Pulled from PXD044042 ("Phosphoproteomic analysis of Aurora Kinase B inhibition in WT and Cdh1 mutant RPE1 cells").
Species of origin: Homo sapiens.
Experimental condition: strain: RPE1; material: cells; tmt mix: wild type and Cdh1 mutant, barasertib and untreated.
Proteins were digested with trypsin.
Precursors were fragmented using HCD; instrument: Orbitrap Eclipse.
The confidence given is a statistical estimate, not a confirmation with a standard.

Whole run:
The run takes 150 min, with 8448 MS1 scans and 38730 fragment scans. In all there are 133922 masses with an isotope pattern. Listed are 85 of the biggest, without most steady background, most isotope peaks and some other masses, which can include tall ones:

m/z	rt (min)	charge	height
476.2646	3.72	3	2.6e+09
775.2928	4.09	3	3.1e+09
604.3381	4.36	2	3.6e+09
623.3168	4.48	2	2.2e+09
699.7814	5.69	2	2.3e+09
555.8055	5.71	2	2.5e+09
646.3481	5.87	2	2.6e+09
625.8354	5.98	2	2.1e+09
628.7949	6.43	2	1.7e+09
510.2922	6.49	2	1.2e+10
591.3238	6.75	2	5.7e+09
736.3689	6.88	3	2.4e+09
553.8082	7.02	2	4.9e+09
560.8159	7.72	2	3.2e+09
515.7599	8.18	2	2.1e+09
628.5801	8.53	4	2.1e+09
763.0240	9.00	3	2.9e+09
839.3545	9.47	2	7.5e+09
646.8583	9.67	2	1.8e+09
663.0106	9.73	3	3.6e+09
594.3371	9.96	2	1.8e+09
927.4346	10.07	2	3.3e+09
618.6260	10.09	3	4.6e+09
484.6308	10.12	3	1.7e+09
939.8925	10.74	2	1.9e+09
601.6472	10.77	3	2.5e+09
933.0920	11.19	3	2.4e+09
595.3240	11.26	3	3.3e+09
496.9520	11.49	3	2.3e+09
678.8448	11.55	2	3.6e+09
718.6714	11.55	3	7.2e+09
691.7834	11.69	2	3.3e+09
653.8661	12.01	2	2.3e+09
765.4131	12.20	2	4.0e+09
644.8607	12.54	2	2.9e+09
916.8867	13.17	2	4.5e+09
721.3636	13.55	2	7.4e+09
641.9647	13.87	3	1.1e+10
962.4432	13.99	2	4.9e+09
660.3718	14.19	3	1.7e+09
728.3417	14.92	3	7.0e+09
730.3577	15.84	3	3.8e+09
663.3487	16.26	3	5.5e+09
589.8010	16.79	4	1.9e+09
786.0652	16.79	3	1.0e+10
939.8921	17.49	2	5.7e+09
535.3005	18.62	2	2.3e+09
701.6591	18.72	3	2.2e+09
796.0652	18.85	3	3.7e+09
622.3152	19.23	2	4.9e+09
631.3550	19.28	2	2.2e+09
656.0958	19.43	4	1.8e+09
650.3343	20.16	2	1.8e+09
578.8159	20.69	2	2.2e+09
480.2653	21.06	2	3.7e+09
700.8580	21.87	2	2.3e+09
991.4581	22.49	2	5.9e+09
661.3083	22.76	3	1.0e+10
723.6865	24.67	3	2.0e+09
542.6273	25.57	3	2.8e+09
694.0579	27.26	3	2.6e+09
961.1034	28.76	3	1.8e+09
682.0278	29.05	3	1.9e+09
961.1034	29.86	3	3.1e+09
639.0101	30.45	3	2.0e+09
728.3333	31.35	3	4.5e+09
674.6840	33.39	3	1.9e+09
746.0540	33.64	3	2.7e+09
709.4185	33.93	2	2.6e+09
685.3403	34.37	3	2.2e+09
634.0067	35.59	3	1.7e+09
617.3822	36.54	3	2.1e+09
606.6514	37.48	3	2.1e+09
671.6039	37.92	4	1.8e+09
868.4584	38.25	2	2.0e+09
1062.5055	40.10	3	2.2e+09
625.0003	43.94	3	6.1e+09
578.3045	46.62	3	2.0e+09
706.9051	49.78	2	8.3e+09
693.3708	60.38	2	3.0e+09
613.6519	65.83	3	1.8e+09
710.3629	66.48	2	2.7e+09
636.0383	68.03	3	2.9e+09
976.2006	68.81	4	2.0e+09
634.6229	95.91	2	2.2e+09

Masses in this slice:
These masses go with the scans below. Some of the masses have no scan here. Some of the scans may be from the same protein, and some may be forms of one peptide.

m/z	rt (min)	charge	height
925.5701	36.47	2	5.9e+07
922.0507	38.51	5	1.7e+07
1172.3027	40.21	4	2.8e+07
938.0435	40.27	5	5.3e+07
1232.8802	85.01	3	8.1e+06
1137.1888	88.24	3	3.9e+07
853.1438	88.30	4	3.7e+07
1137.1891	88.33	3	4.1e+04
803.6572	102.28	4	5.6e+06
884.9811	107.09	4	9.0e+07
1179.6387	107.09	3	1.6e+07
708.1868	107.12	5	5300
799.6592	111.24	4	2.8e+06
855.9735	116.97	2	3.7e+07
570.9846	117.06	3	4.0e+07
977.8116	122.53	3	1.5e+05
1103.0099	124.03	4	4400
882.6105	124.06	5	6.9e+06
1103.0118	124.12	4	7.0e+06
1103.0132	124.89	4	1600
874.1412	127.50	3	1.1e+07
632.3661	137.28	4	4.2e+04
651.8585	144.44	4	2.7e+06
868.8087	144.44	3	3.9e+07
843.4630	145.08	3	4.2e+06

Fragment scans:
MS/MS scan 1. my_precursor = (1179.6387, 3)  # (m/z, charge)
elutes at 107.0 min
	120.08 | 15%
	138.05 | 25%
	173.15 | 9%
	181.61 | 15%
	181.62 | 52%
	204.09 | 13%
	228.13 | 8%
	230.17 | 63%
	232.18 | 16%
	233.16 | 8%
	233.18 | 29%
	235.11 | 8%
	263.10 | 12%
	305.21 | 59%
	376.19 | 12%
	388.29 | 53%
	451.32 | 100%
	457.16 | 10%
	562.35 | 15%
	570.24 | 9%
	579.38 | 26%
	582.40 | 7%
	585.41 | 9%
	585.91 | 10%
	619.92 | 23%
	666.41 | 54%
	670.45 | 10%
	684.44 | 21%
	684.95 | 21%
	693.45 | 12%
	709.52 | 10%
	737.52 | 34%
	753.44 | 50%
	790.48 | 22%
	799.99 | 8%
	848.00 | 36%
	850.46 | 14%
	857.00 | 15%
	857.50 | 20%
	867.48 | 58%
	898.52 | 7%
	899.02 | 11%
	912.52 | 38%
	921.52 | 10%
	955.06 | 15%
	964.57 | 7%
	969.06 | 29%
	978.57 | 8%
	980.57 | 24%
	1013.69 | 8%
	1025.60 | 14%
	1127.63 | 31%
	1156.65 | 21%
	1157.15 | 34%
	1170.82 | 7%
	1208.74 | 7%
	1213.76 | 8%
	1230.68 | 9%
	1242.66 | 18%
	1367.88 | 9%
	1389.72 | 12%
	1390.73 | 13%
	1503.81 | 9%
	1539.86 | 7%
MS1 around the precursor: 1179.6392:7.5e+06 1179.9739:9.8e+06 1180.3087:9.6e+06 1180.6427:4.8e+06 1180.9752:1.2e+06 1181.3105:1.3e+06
Identified fragments: 451.32 (y1), 579.38 (y2), 666.41 (y3), 753.44 (y4), 867.48 (y5), 980.57 (y6), 1127.63 (y7), 1242.66 (y8), 1389.72 (y9), 737.52 (b1), 585.41 (b2++), 562.35 (y2-NH3), 850.46 (y5-NH3), 619.92 (b3-H3PO4++), 1367.88 (b4-H3PO4), 684.44 (b4-H3PO4++), 790.48 (b6-H3PO4++), 848.00 (b7-H3PO4++), 912.52 (b8-H3PO4++), 969.06 (b9-H3PO4++), 1025.60 (b10-H3PO4++), 1156.65 (b12-H3PO4++), 709.52 (a1), 228.13 (int. LN), 235.11 (int. FD-CO), 263.10 (int. FD), 376.19 (int. LFD), 457.16 (int. EPDD), 570.24 (int. PDDEL), 120.08 (immonium F), 305.21 (tag ion), 585.91 (b2++ iso1), 684.95 (b4-H3PO4++ iso1), 1157.15 (b12-H3PO4++ iso1), 1390.73 (y9 iso1)
Assignment: (tmtpro)-K(tmtpro)K(tmtpro)S(ph)EPDDELLFDFLNSSQK(tmtpro), 0.99
From: Golgin subfamily A member 5 (GOLGA5, Q8TBA6)

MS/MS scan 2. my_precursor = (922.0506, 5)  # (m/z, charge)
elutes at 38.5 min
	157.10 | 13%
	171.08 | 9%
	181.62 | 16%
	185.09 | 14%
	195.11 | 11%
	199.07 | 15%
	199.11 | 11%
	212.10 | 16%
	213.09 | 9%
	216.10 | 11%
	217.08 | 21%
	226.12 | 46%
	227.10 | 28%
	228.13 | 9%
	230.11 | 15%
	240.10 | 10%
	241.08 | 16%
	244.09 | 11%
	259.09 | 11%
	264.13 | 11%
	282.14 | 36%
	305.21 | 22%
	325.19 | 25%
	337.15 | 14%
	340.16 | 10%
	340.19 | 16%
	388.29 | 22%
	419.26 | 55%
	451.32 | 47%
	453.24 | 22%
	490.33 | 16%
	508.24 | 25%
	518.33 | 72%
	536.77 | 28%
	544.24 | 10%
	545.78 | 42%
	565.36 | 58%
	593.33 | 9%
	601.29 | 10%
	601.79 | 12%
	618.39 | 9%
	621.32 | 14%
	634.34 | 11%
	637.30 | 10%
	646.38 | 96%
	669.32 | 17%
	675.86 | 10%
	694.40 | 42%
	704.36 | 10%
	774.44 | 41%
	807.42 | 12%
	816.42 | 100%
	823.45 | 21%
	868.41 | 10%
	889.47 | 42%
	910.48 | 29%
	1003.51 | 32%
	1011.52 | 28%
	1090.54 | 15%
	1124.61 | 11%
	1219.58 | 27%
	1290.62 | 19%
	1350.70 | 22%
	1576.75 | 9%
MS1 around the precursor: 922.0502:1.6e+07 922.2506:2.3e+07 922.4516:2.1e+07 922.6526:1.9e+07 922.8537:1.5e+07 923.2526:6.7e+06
Identified fragments: 451.32 (y1), 565.36 (y2), 694.40 (y3), 823.45 (y4), 910.48 (y5), 1011.52 (y6), 1124.61 (y7), 1350.70 (y9), 675.86 (y9++), 816.42 (y12++), 419.26 (b1), 518.33 (b2), 646.38 (b3), 774.44 (b4), 889.47 (b5), 1003.51 (b6), 1090.54 (b7), 1219.58 (b8), 1290.62 (b9), 1576.75 (b12), 807.42 (y12-H2O++), 490.33 (a2), 618.39 (a3), 157.10 (int. SP-CO), 185.09 (int. SP), 195.11 (int. PP), 199.07 (int. SE-H2O), 199.11 (int. PE-CO), 212.10 (int. TQ-H2O), 216.10 (int. SQ), 217.08 (int. SE), 226.12 (int. QP), 227.10 (int. PE), 228.13 (int. VQ), 230.11 (int. TQ), 241.08 (int. EE-H2O), 244.09 (int. QD), 259.09 (int. EE), 264.13 (int. SPP-H2O), 282.14 (int. SPP), 325.19 (int. PQV), 340.19 (int. PEL), 453.24 (int. QPQV), 508.24 (int. PPSPE), 621.32 (int. PPSPEL), 669.32 (int. PQVQTD), 305.21 (tag ion)
Assignment: (tmtpro)-NVQQDNSEAGTQPQVQTDAQQTSQSPPSPELTSEENK(tmtpro), 0.99
From: Heat shock protein 105 kDa (HSPH1, Q92598)

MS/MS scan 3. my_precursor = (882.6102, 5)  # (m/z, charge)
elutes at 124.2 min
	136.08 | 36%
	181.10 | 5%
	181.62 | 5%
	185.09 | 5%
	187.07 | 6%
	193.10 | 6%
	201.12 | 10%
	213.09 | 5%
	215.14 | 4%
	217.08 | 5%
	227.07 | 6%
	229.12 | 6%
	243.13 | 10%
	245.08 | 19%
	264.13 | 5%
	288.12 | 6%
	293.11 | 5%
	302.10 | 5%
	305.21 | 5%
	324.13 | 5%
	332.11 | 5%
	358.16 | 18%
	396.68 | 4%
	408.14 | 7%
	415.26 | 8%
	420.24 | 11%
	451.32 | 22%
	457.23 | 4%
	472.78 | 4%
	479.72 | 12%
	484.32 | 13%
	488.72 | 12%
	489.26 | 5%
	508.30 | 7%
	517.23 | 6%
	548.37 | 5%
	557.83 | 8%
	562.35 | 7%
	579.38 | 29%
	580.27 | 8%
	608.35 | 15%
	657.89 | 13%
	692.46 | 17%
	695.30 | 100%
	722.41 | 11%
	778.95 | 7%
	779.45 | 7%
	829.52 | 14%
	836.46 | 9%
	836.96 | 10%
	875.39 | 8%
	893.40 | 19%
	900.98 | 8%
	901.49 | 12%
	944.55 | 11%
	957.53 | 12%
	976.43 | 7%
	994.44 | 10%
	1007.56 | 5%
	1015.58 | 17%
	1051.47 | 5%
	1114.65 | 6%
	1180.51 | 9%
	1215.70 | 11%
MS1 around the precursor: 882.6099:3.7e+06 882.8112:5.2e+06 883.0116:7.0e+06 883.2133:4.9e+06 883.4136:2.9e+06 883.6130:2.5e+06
Identified fragments: 451.32 (y1), 579.38 (y2), 692.46 (y3), 829.52 (y4), 415.26 (y4++), 944.55 (y5), 472.78 (y5++), 1015.58 (y6), 508.30 (y6++), 1114.65 (y7), 557.83 (y7++), 1215.70 (y8), 608.35 (y8++), 657.89 (y9++), 722.41 (y10++), 778.95 (y11++), 836.46 (y12++), 900.98 (y13++), 957.53 (y14++), 420.24 (b1), 580.27 (b2), 695.30 (b3), 893.40 (b5), 994.44 (b6), 1051.47 (b7), 1180.51 (b8), 562.35 (y2-NH3), 875.39 (b5-H2O), 976.43 (b6-H2O), 185.09 (int. DP-CO), 187.07 (int. GE), 201.12 (int. VT), 213.09 (int. DP), 215.14 (int. LE-CO), 217.08 (int. TD), 227.07 (int. DE-H2O), 229.12 (int. DL), 243.13 (int. LE), 245.08 (int. DE), 288.12 (int. TGE), 293.11 (int. YE), 302.10 (int. DEG), 324.13 (int. ADH), 332.11 (int. TDD), 358.16 (int. LED), 408.14 (int. YED), 457.23 (int. VLED), 136.08 (immonium Y), 305.21 (tag ion), 779.45 (y11++ iso1), 836.96 (y12++ iso1), 901.49 (y13++ iso1)
Assignment: (tmtpro)-DC(cam)DPTTGETDDEGYEDEYVLEDLEVTVADHIQK(tmtpro), 0.99
From: Coatomer subunit gamma-1 (COPG1, Q9Y678)

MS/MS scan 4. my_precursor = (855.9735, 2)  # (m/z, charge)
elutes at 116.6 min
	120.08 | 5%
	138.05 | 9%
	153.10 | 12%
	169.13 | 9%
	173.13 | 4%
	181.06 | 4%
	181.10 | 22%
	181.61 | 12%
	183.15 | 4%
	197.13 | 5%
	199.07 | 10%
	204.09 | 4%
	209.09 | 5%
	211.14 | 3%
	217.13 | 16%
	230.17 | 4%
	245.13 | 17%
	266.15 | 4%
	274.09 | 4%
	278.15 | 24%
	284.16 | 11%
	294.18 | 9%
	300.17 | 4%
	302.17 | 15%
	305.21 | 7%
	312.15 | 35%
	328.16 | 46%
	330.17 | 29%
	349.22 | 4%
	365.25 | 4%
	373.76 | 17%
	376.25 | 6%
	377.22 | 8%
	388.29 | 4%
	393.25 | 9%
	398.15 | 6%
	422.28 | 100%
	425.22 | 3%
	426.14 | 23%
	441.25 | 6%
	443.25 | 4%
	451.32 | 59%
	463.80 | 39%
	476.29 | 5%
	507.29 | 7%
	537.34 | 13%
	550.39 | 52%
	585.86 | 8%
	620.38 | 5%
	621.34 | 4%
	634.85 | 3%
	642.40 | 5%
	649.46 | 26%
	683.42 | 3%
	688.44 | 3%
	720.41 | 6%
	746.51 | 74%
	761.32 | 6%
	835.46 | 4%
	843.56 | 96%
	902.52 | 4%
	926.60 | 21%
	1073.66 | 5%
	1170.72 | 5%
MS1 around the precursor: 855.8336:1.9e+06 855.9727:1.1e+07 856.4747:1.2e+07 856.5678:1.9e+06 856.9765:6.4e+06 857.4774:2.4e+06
Identified fragments: 451.32 (y1), 550.39 (y2), 649.46 (y3), 746.51 (y4), 843.56 (y5), 634.85 (y8++), 330.17 (b3), 443.25 (b4), 926.60 (y6-H3PO4), 463.80 (y6-H3PO4++), 1073.66 (y7-H3PO4), 537.34 (y7-H3PO4++), 1170.72 (y8-H3PO4), 585.86 (y8-H3PO4++), 642.40 (y9-H3PO4++), 199.07 (b2-H2O), 312.15 (b3-H2O), 302.17 (a3), 169.13 (int. PV-CO), 183.15 (int. LP-CO), 197.13 (int. PV), 211.14 (int. LP), 217.13 (int. PF-CO), 245.13 (int. PF), 294.18 (int. PPV), 393.25 (int. PPVV), 426.14 (int. PFT(ph)), 120.08 (immonium F), 305.21 (tag ion)
Assignment: (ac)-SSILPFT(ph)PPVVK(tmtpro), 0.99
From: Mothers against decapentaplegic homolog 2 (SMAD2, Q15796)

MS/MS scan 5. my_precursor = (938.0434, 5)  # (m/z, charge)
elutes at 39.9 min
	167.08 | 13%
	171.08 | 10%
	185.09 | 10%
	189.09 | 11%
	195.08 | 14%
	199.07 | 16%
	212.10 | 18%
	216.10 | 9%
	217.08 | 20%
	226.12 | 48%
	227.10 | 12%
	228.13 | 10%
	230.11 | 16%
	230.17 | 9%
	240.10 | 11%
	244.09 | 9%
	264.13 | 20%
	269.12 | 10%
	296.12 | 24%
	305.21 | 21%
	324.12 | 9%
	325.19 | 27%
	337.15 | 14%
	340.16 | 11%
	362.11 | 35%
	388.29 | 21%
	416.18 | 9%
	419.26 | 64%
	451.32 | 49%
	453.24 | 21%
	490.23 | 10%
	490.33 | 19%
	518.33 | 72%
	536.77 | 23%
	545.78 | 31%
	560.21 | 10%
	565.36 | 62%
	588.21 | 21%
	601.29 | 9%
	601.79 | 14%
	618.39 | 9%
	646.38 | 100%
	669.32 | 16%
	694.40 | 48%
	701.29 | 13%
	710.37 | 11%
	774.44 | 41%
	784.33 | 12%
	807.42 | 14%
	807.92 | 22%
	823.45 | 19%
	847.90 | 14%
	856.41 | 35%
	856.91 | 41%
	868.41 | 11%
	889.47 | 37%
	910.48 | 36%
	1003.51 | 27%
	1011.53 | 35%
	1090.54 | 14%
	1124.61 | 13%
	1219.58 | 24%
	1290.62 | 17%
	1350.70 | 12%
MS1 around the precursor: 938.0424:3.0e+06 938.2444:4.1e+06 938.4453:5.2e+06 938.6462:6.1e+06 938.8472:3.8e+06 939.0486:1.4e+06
Relative to scan 2, this peptide measures about 79.96 Da heavier. Shared peaks include that scan's y1, y2, y3, y4, y5, y6, y7 and y9. Shifted by that mass, divided by the ion's charge: scan 2's y12++ to 856.41.
Identified fragments: 451.32 (y1), 565.36 (y2), 694.40 (y3), 823.45 (y4), 910.48 (y5), 1011.53 (y6), 1124.61 (y7), 1350.70 (y9), 856.41 (y12++), 419.26 (b1), 518.33 (b2), 646.38 (b3), 774.44 (b4), 889.47 (b5), 1003.51 (b6), 1090.54 (b7), 1219.58 (b8), 1290.62 (b9), 710.37 (y10-H3PO4++), 807.42 (y12-H3PO4++), 847.90 (y12-NH3++), 490.33 (a2), 618.39 (a3), 167.08 (int. SP-H2O), 171.08 (int. TS-H2O), 185.09 (int. SP), 189.09 (int. TS), 199.07 (int. SE-H2O), 212.10 (int. TQ-H2O), 216.10 (int. SQ), 217.08 (int. SE), 226.12 (int. QP), 227.10 (int. PE), 228.13 (int. VQ), 230.11 (int. TQ), 244.09 (int. QD), 325.19 (int. PQV), 362.11 (int. PPS(ph)), 416.18 (int. QTDA), 453.24 (int. QPQV), 588.21 (int. PPS(ph)PE), 669.32 (int. PQVQTD), 701.29 (int. PPS(ph)PEL), 305.21 (tag ion), 807.92 (y12-H3PO4++ iso1), 856.91 (y12++ iso1)
Assignment: (tmtpro)-NVQQDNSEAGTQPQVQTDAQQTSQSPPS(ph)PELTSEENK(tmtpro), 0.98
From: Heat shock protein 105 kDa (HSPH1, Q92598)

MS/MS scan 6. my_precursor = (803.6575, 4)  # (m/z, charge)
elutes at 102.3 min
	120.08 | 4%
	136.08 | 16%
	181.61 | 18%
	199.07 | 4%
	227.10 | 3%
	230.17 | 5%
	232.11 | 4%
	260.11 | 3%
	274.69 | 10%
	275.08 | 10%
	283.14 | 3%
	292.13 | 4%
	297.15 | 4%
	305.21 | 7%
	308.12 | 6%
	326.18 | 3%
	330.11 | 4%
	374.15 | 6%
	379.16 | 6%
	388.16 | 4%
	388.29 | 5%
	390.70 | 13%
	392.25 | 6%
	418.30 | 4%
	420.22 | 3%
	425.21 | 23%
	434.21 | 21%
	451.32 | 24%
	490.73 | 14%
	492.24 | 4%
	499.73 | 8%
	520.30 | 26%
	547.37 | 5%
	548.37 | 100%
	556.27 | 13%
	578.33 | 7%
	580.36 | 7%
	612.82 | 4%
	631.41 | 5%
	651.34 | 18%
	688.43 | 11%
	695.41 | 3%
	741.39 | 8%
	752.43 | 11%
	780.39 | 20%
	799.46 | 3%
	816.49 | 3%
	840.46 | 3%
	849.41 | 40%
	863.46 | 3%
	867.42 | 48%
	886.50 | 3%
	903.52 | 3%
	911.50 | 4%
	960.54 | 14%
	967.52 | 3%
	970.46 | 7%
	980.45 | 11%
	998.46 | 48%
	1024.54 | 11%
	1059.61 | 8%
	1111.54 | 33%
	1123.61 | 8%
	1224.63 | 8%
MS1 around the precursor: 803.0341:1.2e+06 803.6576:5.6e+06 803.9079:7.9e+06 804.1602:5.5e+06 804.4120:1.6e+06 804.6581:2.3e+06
Identified fragments: 451.32 (y1), 548.37 (y2), 274.69 (y2++), 695.41 (y3), 752.43 (y4), 967.52 (y6), 1024.54 (y7), 1123.61 (y8), 392.25 (b1), 520.30 (b2), 651.34 (b3), 780.39 (b4), 867.42 (b5), 998.46 (b6), 1111.54 (b7), 1224.63 (b8), 631.41 (y3-CH4SO), 688.43 (y4-CH4SO), 816.49 (y5-CH4SO), 863.46 (y5-NH3), 903.52 (y6-CH4SO), 960.54 (y7-CH4SO), 1059.61 (y8-CH4SO), 849.41 (b5-H2O), 980.45 (b6-H2O), 970.46 (a6), 232.11 (int. QM-CO), 260.11 (int. QM), 275.08 (int. NC(cam)), 292.13 (int. GYA), 308.12 (int. SGY), 374.15 (int. NC(cam)V), 379.16 (int. SGYA), 388.16 (int. LNC(cam)), 136.08 (immonium Y), 305.21 (tag ion)
Assignment: (tmtpro)-SQMESMLISGYALNC(cam)VVGSQGM(ox)PK(tmtpro), 0.99
From: T-complex protein 1 subunit alpha (TCP1, P17987)

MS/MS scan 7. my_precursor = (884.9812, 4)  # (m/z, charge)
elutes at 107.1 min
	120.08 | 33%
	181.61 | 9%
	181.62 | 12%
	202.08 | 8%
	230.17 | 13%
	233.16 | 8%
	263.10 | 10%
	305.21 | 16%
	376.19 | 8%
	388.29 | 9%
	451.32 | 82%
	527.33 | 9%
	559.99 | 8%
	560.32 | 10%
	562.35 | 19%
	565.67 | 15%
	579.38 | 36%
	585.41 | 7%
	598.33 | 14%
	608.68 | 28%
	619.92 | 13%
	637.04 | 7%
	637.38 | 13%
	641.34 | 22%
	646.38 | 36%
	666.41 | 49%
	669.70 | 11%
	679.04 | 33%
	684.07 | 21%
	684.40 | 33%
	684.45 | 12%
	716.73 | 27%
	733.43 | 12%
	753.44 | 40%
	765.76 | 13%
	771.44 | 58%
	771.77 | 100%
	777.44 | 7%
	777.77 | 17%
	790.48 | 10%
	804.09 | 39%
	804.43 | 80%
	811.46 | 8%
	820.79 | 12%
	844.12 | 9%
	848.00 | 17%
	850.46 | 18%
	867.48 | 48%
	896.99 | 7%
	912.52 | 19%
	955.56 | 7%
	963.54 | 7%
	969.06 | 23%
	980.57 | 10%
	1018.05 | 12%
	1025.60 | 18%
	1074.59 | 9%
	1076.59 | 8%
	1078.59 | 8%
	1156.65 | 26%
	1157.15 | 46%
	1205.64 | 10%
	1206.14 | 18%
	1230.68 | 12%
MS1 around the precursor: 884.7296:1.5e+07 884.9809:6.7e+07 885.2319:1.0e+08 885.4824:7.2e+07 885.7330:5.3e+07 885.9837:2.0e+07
The same neutral mass as scan 1, in a different charge state and at about the same time. Recurring here: that scan's b2++, y1, y2, y3, y4, y5 and y6.
Identified fragments: 451.32 (y1), 579.38 (y2), 666.41 (y3), 753.44 (y4), 867.48 (y5), 980.57 (y6), 585.41 (b2++), 733.43 (b4++), 559.99 (b6+++), 896.99 (b7++), 598.33 (b7+++), 641.34 (b8+++), 1018.05 (b9++), 679.04 (b9+++), 1074.59 (b10++), 716.73 (b10+++), 1205.64 (b12++), 804.09 (b12+++), 562.35 (y2-NH3), 850.46 (y5-NH3), 963.54 (y6-NH3), 619.92 (b3-H3PO4++), 684.45 (b4-H3PO4++), 790.48 (b6-H3PO4++), 848.00 (b7-H3PO4++), 912.52 (b8-H3PO4++), 969.06 (b9-H3PO4++), 1025.60 (b10-H3PO4++), 1156.65 (b12-H3PO4++), 202.08 (int. NS), 263.10 (int. FD), 376.19 (int. LFD), 120.08 (immonium F), 305.21 (tag ion), 560.32 (b6+++ iso1), 804.43 (b12+++ iso1), 1157.15 (b12-H3PO4++ iso1), 1206.14 (b12++ iso1)
Assignment: (tmtpro)-K(tmtpro)K(tmtpro)S(ph)EPDDELLFDFLNSSQK(tmtpro), 0.99
From: Golgin subfamily A member 5 (GOLGA5, Q8TBA6)

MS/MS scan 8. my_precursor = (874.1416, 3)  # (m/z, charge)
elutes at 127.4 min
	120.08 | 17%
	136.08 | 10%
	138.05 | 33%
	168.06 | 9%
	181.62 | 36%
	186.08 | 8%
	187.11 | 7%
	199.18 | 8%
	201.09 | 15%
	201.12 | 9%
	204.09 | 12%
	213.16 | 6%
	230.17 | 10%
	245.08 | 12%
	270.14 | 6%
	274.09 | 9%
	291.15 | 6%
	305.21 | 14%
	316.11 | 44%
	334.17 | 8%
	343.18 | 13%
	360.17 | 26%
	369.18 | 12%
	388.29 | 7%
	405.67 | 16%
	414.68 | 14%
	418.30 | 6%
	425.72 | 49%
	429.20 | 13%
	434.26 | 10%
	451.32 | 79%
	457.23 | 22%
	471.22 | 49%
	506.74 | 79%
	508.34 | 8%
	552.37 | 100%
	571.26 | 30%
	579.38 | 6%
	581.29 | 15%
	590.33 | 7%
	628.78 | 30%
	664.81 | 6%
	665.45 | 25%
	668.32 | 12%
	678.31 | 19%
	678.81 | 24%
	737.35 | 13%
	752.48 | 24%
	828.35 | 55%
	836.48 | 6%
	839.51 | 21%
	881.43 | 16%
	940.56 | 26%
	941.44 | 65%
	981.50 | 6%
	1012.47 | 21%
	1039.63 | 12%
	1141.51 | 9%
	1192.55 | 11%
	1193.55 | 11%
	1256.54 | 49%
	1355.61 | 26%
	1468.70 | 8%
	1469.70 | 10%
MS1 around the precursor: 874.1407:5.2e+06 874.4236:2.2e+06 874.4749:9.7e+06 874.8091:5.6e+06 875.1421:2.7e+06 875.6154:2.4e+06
Identified fragments: 451.32 (y1), 552.37 (y2), 665.45 (y3), 752.48 (y4), 839.51 (y5), 940.56 (y6), 1039.63 (y7), 434.26 (b1), 581.29 (b2), 668.32 (b3), 828.35 (b4), 941.44 (b5), 1012.47 (b6), 1141.51 (b7), 1256.54 (b8), 1355.61 (b9), 1468.70 (b10), 1192.55 (b8-CH4SO), 201.09 (int. AE), 201.12 (int. VT), 213.16 (int. VI), 245.08 (int. ED), 316.11 (int. AED), 429.20 (int. IAED), 457.23 (int. EDVI), 305.21 (tag ion), 1193.55 (b8-CH4SO iso1), 1469.70 (b10 iso1)
Assignment: (tmtpro)-EM(ox)SC(cam)IAEDVIIVTSSLTK(tmtpro), 0.99
From: Coatomer subunit gamma-1 (COPG1, Q9Y678)

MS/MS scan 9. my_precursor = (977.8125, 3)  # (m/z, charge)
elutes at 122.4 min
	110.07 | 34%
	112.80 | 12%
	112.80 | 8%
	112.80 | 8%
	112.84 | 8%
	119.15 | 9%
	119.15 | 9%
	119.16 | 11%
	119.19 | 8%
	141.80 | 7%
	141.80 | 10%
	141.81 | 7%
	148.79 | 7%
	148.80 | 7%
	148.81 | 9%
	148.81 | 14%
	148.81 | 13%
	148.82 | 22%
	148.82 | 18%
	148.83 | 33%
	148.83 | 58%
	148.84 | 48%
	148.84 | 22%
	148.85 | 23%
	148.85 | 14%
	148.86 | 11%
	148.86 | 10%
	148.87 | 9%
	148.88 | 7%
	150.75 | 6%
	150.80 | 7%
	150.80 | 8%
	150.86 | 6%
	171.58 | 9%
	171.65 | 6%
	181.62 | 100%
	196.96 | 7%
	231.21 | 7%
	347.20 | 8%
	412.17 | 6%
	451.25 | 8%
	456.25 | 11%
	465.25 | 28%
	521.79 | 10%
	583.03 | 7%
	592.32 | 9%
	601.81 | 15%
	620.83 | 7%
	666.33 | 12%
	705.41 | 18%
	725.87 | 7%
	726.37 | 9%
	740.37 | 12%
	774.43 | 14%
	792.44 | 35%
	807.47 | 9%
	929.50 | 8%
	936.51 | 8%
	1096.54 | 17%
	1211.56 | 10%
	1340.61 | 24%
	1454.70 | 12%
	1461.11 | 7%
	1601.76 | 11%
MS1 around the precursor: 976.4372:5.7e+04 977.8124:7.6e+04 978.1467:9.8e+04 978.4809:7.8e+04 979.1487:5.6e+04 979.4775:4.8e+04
Identified fragments: 347.20 (y3), 807.47 (y7), 936.51 (y8), 1096.54 (y9), 1211.56 (y10), 1340.61 (y11), 592.32 (b3), 705.41 (b4), 792.44 (b5), 929.50 (b6), 465.25 (b6++), 521.79 (b7++), 601.81 (b8++), 666.33 (b9++), 774.43 (b5-H2O), 456.25 (b6-H2O++), 110.07 (immonium H)
Assignment: (tmtpro)-ETGLSHLC(cam)EFIEDC(cam)EFTVLATR, 0.99
From: Coatomer subunit gamma-1 (COPG1, Q9Y678)

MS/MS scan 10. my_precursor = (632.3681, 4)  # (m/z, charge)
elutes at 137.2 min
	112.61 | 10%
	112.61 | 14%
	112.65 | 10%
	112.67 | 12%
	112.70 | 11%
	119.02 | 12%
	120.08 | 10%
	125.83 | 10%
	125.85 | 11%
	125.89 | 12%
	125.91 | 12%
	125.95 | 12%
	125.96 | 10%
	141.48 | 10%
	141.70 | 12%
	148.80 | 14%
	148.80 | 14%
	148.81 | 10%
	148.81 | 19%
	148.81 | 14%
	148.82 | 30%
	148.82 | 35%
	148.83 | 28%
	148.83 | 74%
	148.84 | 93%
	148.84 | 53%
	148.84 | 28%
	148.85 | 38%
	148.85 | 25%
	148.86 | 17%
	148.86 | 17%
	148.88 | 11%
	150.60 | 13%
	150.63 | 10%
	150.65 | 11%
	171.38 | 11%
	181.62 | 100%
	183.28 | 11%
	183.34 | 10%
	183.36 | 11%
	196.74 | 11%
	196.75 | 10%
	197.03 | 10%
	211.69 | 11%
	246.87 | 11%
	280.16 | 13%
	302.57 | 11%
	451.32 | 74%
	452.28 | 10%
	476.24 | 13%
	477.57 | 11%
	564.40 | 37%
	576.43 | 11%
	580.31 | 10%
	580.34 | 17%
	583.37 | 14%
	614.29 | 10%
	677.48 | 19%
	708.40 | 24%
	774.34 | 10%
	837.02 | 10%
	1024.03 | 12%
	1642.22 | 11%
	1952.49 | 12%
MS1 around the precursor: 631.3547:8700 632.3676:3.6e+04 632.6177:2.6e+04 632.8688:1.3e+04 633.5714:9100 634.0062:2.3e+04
Identified fragments: 451.32 (y1), 564.40 (y2), 677.48 (y3), 452.28 (b1), 580.34 (b3), 708.40 (b4), 120.08 (immonium F)
Assignment: (tmtpro)-FGAQNEEM(ox)LPSILVLLK(tmtpro), 0.90
From: Coatomer subunit gamma-1 (COPG1, Q9Y678)

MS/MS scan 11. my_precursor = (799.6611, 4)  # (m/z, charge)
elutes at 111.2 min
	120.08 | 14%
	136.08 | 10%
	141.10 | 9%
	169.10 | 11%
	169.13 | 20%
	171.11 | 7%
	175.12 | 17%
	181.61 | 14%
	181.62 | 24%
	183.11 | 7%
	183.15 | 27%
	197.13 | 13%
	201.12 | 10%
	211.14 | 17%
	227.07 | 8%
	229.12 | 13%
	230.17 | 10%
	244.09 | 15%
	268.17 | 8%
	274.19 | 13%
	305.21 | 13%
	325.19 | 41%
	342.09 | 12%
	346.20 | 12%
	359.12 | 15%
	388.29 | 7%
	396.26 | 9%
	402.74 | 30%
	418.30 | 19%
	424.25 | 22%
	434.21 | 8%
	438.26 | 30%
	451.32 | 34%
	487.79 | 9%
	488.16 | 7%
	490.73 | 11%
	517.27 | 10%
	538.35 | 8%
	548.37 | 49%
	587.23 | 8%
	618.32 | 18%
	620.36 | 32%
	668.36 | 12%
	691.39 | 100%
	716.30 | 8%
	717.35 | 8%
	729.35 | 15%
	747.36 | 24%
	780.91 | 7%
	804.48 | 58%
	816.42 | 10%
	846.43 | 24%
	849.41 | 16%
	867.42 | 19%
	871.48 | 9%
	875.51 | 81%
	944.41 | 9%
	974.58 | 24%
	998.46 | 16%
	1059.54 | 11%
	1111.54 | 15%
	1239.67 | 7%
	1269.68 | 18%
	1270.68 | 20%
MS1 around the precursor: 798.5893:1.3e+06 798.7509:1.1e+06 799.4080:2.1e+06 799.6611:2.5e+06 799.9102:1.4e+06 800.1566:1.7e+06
Against scan 6, this peptide measures about 15.99 Da lighter. Shared peaks include that scan's b5, b6, b7, y1 and y2.
Identified fragments: 451.32 (y1), 548.37 (y2), 867.42 (b5), 998.46 (b6), 1111.54 (b7), 849.41 (b5-H2O), 136.08 (immonium Y), 305.21 (tag ion)
Assignment: (tmtpro)-SQMESMLISGYALNC(cam)VVGSQGMPK(tmtpro), 0.60
From: T-complex protein 1 subunit alpha (TCP1, P17987), if the peptide is right

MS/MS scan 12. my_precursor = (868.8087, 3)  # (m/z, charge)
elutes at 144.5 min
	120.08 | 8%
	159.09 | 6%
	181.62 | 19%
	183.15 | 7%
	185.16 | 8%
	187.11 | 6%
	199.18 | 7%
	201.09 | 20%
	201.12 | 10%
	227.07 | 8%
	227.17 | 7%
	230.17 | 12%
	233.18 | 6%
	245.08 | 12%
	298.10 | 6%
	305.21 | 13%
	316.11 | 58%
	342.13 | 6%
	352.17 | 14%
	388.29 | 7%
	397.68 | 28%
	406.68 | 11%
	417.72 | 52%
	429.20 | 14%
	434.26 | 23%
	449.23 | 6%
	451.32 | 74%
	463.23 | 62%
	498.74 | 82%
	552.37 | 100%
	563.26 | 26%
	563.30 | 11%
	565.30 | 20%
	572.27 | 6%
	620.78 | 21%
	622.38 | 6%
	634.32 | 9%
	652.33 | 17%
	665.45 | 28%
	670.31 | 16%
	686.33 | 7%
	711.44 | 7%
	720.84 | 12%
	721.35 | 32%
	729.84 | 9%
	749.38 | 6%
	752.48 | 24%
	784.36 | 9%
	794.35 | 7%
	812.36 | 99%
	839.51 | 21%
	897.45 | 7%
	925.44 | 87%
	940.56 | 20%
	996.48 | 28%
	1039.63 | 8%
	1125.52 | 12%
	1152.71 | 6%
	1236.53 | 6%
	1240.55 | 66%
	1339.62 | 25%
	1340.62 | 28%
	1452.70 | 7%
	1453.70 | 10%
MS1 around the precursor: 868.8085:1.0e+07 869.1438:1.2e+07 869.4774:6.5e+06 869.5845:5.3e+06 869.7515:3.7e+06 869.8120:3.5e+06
Relative to scan 8, this peptide measures about 16.00 Da lighter. Shared peaks include scan 8's b1, y1, y2, y3, y4, y5, y6 and y7. Shifted by that mass: scan 8's b2 to 565.30, b3 to 652.33, b4 to 812.36, b5 to 925.44, b6 to 996.48.
Identified fragments: 451.32 (y1), 552.37 (y2), 665.45 (y3), 752.48 (y4), 839.51 (y5), 940.56 (y6), 1039.63 (y7), 1152.71 (y8), 434.26 (b1), 565.30 (b2), 652.33 (b3), 812.36 (b4), 925.44 (b5), 996.48 (b6), 1125.52 (b7), 1240.55 (b8), 1339.62 (b9), 1452.70 (b10), 634.32 (b3-H2O), 794.35 (b4-H2O), 784.36 (a4), 897.45 (a5), 199.18 (int. II-CO), 201.09 (int. AE), 201.12 (int. VT), 227.07 (int. ED-H2O), 227.17 (int. II), 245.08 (int. ED), 298.10 (int. AED-H2O), 316.11 (int. AED), 429.20 (int. IAED), 305.21 (tag ion), 1340.62 (b9 iso1), 1453.70 (b10 iso1)
Assignment: (tmtpro)-EMSC(cam)IAEDVIIVTSSLTK(tmtpro), 0.99
From: Coatomer subunit gamma-1 (COPG1, Q9Y678)

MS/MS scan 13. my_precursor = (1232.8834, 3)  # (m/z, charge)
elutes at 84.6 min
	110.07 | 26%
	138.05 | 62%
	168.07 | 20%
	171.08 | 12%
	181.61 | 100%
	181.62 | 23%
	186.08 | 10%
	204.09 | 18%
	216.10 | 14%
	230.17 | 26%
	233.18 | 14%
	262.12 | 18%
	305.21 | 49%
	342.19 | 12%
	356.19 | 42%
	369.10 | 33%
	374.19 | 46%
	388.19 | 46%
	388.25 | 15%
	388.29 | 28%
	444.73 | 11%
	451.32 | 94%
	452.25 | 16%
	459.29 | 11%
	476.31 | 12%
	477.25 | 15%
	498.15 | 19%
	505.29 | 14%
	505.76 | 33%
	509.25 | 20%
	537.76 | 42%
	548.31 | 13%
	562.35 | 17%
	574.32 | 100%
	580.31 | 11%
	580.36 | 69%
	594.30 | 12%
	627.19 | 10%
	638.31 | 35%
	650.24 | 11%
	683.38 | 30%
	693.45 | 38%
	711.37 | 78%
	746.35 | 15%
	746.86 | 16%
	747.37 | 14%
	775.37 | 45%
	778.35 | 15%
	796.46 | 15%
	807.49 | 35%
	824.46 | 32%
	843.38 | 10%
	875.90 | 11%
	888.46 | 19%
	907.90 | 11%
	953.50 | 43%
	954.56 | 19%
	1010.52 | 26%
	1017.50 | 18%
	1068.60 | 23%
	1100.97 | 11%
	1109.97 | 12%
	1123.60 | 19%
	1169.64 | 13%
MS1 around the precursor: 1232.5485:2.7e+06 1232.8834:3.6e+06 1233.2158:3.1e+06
Identified fragments: 451.32 (y1), 580.36 (y2), 693.45 (y3), 807.49 (y4), 954.56 (y5), 1068.60 (y6), 1169.64 (y7), 452.25 (b1), 638.31 (b3), 775.37 (b4), 388.19 (b4++), 888.46 (b5), 444.73 (b5++), 1017.50 (b6), 509.25 (b6++), 537.76 (b7++), 594.30 (b8++), 562.35 (y2-H2O), 459.29 (b2-CH4SO), 574.32 (b3-CH4SO), 711.37 (b4-CH4SO), 824.46 (b5-CH4SO), 953.50 (b6-CH4SO), 1010.52 (b7-CH4SO), 1123.60 (b8-CH4SO), 747.37 (a4), 110.07 (immonium H), 305.21 (tag ion)
Assignment: (tmtpro)-M(ox)ADHLEGLSS(ph)DDEETS(ph)TDITNFNLEK(tmtpro) selected as M+1, 0.15; (tmtpro)-M(ox)ADHLEGLS(ph)S(ph)DDEETSTDITNFNLEK(tmtpro) selected as M+1, 0.10; (tmtpro)-M(ox)ADHLEGLSS(ph)DDEETST(ph)DITNFNLEK(tmtpro) selected as M+1, 0.10; (tmtpro)-M(ox)ADHLEGLS(ph)SDDEETS(ph)TDITNFNLEK(tmtpro) selected as M+1, 0.10
The fragments leave the site open.
From: PAX3- and PAX7-binding protein 1 (PAXBP1, Q9Y5B6), if the peptide is right

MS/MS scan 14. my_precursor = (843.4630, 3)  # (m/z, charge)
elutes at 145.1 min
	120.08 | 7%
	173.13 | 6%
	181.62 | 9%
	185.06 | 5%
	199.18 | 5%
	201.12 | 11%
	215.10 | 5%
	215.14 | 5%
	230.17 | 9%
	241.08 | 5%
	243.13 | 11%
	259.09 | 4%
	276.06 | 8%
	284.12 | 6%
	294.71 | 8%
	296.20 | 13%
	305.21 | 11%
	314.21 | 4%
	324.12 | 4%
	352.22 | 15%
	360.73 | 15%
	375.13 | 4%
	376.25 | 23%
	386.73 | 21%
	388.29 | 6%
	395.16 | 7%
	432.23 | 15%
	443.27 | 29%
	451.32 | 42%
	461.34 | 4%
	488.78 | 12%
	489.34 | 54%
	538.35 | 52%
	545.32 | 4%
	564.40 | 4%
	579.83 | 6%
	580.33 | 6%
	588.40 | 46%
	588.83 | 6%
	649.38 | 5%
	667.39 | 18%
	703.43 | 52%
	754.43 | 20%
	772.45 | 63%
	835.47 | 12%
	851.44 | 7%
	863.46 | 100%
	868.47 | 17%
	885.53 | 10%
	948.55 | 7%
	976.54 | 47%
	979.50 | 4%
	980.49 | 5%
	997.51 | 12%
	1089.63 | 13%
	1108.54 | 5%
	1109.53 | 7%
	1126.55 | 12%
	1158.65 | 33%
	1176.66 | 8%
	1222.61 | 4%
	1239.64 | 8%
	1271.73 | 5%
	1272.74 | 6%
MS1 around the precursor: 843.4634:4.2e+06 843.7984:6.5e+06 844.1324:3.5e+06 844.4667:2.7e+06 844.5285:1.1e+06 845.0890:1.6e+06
Identified fragments: 451.32 (y1), 538.35 (y2), 667.39 (y3), 754.43 (y4), 868.47 (y5), 997.51 (y6), 1126.55 (y7), 1239.64 (y8), 376.25 (b1), 489.34 (b2), 588.40 (b3), 703.43 (b4), 863.46 (b5), 976.54 (b6), 1089.63 (b7), 1176.66 (b8), 649.38 (y3-H2O), 851.44 (y5-NH3), 979.50 (y6-H2O), 980.49 (y6-NH3), 1108.54 (y7-H2O), 1109.53 (y7-NH3), 1222.61 (y8-NH3), 1158.65 (b8-H2O), 1271.73 (b9-H2O), 461.34 (a2), 835.47 (a5), 948.55 (a6), 173.13 (int. IS-CO), 201.12 (int. IS), 215.10 (int. VD), 215.14 (int. IE-CO), 241.08 (int. EE-H2O), 243.13 (int. IE), 259.09 (int. EE), 276.06 (int. DC(cam)), 296.20 (int. IIS-H2O), 314.21 (int. IIS), 375.13 (int. VDC(cam)), 305.21 (tag ion), 1272.74 (b9-H2O iso1)
Assignment: (tmtpro)-AIVDC(cam)IISIIEENSESK(tmtpro), 0.99
From: Coatomer subunit gamma-1 (COPG1, Q9Y678)

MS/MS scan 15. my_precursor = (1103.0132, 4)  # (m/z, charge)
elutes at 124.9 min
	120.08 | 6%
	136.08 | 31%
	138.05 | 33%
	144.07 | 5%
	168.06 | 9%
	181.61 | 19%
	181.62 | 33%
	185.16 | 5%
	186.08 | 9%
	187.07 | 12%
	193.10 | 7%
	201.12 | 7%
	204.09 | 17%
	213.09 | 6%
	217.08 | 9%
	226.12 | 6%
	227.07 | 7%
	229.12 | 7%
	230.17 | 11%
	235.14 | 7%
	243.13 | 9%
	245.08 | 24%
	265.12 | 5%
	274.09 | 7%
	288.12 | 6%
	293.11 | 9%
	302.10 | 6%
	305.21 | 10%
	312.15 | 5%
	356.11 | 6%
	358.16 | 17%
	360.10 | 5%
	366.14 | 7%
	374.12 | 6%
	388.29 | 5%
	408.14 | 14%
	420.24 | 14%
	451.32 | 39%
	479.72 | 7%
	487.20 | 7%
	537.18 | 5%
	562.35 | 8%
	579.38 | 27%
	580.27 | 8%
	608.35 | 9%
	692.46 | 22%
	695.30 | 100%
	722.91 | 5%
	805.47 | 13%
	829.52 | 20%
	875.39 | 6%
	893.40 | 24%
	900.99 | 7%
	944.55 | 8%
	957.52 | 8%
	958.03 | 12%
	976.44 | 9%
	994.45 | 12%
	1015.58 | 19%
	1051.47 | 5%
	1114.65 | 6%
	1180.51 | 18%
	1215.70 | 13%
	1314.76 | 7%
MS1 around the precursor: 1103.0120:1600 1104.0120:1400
The same neutral mass as scan 3, at another charge. Recurring here: scan 3's y4, y5, y6, y7, y8, y8++, y13++ and y14++.
Identified fragments: 451.32 (y1), 579.38 (y2), 692.46 (y3), 829.52 (y4), 944.55 (y5), 1015.58 (y6), 1114.65 (y7), 1215.70 (y8), 608.35 (y8++), 1314.76 (y9), 900.99 (y13++), 957.52 (y14++), 420.24 (b1), 580.27 (b2), 695.30 (b3), 893.40 (b5), 994.45 (b6), 1051.47 (b7), 1180.51 (b8), 562.35 (y2-NH3), 875.39 (b5-H2O), 976.44 (b6-H2O), 187.07 (int. GE), 201.12 (int. VT), 213.09 (int. DP), 217.08 (int. TD), 227.07 (int. DE-H2O), 229.12 (int. DL), 243.13 (int. LE), 245.08 (int. DE), 265.12 (int. YE-CO), 288.12 (int. TGE), 293.11 (int. YE), 302.10 (int. DEG), 356.11 (int. EDE-H2O), 358.16 (int. LED), 360.10 (int. DDE), 374.12 (int. EDE), 408.14 (int. YED), 487.20 (int. EDLE), 537.18 (int. YEDE), 136.08 (immonium Y), 305.21 (tag ion), 958.03 (y14++ iso1)
Assignment: (tmtpro)-DC(cam)DPTTGETDDEGYEDEYVLEDLEVTVADHIQK(tmtpro), 0.99
From: Coatomer subunit gamma-1 (COPG1, Q9Y678)

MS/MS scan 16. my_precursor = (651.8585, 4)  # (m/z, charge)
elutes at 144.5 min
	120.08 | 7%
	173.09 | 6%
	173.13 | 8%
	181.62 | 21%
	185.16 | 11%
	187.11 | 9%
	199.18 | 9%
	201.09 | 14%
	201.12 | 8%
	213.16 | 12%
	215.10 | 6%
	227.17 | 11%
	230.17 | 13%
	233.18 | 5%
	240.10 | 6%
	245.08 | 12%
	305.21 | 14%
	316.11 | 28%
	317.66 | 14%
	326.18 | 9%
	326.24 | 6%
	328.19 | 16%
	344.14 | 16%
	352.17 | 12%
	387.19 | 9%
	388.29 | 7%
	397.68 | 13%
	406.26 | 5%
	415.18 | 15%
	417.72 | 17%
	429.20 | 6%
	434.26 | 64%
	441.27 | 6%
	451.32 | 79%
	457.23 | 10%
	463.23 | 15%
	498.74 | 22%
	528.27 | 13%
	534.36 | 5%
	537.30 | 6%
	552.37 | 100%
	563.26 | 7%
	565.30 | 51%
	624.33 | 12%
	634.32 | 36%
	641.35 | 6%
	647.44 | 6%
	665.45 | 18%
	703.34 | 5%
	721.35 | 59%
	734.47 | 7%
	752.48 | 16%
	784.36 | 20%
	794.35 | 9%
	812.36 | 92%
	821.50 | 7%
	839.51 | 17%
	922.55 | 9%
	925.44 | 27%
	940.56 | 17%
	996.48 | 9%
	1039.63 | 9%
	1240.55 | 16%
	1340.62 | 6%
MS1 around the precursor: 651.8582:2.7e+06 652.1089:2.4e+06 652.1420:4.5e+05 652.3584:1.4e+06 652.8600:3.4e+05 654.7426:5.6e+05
The same neutral mass as scan 12, at another charge and at about the same time. Recurring here: scan 12's b8, y1, y2, y3, y4, y5, y6 and y7.
Identified fragments: 451.32 (y1), 552.37 (y2), 665.45 (y3), 752.48 (y4), 839.51 (y5), 940.56 (y6), 1039.63 (y7), 434.26 (b1), 565.30 (b2), 812.36 (b4), 925.44 (b5), 996.48 (b6), 1240.55 (b8), 534.36 (y2-H2O), 647.44 (y3-H2O), 734.47 (y4-H2O), 821.50 (y5-H2O), 922.55 (y6-H2O), 634.32 (b3-H2O), 794.35 (b4-H2O), 406.26 (a1), 537.30 (a2), 624.33 (a3), 784.36 (a4), 173.09 (int. AE-CO), 173.13 (int. VT-CO), 185.16 (int. VI-CO), 187.11 (int. DV-CO), 199.18 (int. II-CO), 201.09 (int. AE), 201.12 (int. VT), 213.16 (int. VI), 215.10 (int. DV), 227.17 (int. II), 245.08 (int. ED), 316.11 (int. AED), 326.24 (int. VII), 328.19 (int. DVI), 344.14 (int. EDV), 415.18 (int. AEDV), 429.20 (int. IAED), 441.27 (int. DVII), 457.23 (int. EDVI), 305.21 (tag ion)
Assignment: (tmtpro)-EMSC(cam)IAEDVIIVTSSLTK(tmtpro), 0.99
From: Coatomer subunit gamma-1 (COPG1, Q9Y678)

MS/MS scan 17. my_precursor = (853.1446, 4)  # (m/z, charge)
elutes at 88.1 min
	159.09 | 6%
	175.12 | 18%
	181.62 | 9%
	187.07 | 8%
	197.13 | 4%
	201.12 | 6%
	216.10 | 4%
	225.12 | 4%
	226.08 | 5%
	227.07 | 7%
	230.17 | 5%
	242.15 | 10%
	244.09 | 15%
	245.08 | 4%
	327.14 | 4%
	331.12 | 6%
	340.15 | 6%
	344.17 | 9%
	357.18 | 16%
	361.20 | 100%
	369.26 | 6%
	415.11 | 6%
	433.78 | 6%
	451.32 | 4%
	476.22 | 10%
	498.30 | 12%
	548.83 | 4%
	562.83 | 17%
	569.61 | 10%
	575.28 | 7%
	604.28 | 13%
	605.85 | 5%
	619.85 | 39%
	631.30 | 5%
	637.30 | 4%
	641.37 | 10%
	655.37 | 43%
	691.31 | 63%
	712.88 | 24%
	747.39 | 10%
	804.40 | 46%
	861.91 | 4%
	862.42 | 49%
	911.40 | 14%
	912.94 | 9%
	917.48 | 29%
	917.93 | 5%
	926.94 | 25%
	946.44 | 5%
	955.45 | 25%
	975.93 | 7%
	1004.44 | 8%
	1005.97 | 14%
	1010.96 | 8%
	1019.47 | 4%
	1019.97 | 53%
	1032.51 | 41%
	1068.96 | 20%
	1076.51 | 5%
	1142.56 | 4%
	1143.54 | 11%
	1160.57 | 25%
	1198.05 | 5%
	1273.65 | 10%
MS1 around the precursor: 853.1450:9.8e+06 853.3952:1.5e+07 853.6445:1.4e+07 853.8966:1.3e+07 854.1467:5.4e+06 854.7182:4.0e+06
Identified fragments: 175.12 (y1), 361.20 (y2), 476.22 (y3), 604.28 (y4), 691.31 (y5), 804.40 (y6), 917.48 (y7), 1032.51 (y8), 1160.57 (y9), 1273.65 (y10), 369.26 (b1++), 433.78 (b2++), 498.30 (b3++), 562.83 (b4++), 619.85 (b5++), 655.37 (b6++), 712.88 (b7++), 911.40 (b10++), 975.93 (b11++), 1004.44 (b12++), 1068.96 (b13++), 344.17 (y2-NH3), 1142.56 (y9-H2O), 1143.54 (y9-NH3), 747.39 (b8-H3PO4++), 862.42 (b10-H3PO4++), 926.94 (b11-H3PO4++), 955.45 (b12-H3PO4++), 1019.97 (b13-H3PO4++), 1076.51 (b14-H3PO4++), 1198.05 (b16-H3PO4++), 187.07 (int. AD), 201.12 (int. LS), 216.10 (int. SQ), 226.08 (int. EN-H2O), 227.07 (int. DE-H2O), 242.15 (int. LQ), 244.09 (int. EN), 245.08 (int. DE), 331.12 (int. SQD), 357.18 (int. LQD), 159.09 (immonium W)
Assignment: (tmtpro)-K(tmtpro)EEENADS(ph)DDEGELQDLLSQDWR, 0.99
From: Zinc finger protein 830 (ZNF830, Q96NB3)

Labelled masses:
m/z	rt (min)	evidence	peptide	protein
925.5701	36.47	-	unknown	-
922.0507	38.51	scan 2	(tmtpro)-NVQQDNSEAGTQPQVQTDAQQTSQSPPSPELTSEENK(tmtpro)	HSPH1
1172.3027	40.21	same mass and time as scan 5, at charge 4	(tmtpro)-NVQQDNSEAGTQPQVQTDAQQTSQSPPS(ph)PELTSEENK(tmtpro)	HSPH1
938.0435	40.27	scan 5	(tmtpro)-NVQQDNSEAGTQPQVQTDAQQTSQSPPS(ph)PELTSEENK(tmtpro)	HSPH1
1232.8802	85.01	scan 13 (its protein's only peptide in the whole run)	(tmtpro)-M(ox)ADHLEGLSS(ph)DDEETS(ph)TDITNFNLEK(tmtpro) selected as M+1 (only a guess)	PAXBP1, if the peptide is right (rests on one peptide)
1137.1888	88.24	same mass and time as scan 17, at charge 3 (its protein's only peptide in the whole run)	(tmtpro)-K(tmtpro)EEENADS(ph)DDEGELQDLLSQDWR	ZNF830 (rests on one peptide)
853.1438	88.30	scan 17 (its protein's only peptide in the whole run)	(tmtpro)-K(tmtpro)EEENADS(ph)DDEGELQDLLSQDWR	ZNF830 (rests on one peptide)
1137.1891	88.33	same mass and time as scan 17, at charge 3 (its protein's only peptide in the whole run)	(tmtpro)-K(tmtpro)EEENADS(ph)DDEGELQDLLSQDWR	ZNF830 (rests on one peptide)
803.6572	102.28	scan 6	(tmtpro)-SQMESMLISGYALNC(cam)VVGSQGM(ox)PK(tmtpro)	TCP1
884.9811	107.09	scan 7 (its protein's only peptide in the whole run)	(tmtpro)-K(tmtpro)K(tmtpro)S(ph)EPDDELLFDFLNSSQK(tmtpro)	GOLGA5 (rests on one peptide)
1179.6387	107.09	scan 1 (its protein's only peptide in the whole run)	(tmtpro)-K(tmtpro)K(tmtpro)S(ph)EPDDELLFDFLNSSQK(tmtpro)	GOLGA5 (rests on one peptide)
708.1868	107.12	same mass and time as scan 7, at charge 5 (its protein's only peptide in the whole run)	(tmtpro)-K(tmtpro)K(tmtpro)S(ph)EPDDELLFDFLNSSQK(tmtpro)	GOLGA5 (rests on one peptide)
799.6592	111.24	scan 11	(tmtpro)-SQMESMLISGYALNC(cam)VVGSQGMPK(tmtpro) (uncertain)	TCP1, if the peptide is right
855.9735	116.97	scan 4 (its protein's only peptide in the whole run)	(ac)-SSILPFT(ph)PPVVK(tmtpro)	SMAD2 (rests on one peptide)
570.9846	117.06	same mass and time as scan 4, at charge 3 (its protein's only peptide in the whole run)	(ac)-SSILPFT(ph)PPVVK(tmtpro)	SMAD2 (rests on one peptide)
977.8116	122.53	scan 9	(tmtpro)-ETGLSHLC(cam)EFIEDC(cam)EFTVLATR	COPG1
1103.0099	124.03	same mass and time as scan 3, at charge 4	(tmtpro)-DC(cam)DPTTGETDDEGYEDEYVLEDLEVTVADHIQK(tmtpro)	COPG1
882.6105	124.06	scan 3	(tmtpro)-DC(cam)DPTTGETDDEGYEDEYVLEDLEVTVADHIQK(tmtpro)	COPG1
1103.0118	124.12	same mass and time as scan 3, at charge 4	(tmtpro)-DC(cam)DPTTGETDDEGYEDEYVLEDLEVTVADHIQK(tmtpro)	COPG1
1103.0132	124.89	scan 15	(tmtpro)-DC(cam)DPTTGETDDEGYEDEYVLEDLEVTVADHIQK(tmtpro)	COPG1
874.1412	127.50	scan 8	(tmtpro)-EM(ox)SC(cam)IAEDVIIVTSSLTK(tmtpro)	COPG1
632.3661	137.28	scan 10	(tmtpro)-FGAQNEEM(ox)LPSILVLLK(tmtpro)	COPG1
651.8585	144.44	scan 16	(tmtpro)-EMSC(cam)IAEDVIIVTSSLTK(tmtpro)	COPG1
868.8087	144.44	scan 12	(tmtpro)-EMSC(cam)IAEDVIIVTSSLTK(tmtpro)	COPG1
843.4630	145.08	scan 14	(tmtpro)-AIVDC(cam)IISIIEENSESK(tmtpro)	COPG1

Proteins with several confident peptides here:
- Scans 3, 8, 9, 10, 12, 14, 15 and 16: 5 peptides of Coatomer subunit gamma-1 (COPG1, Q9Y678). These scans cover residues 94-111, 416-454, 498-514 and 734-766 of its 874 residues.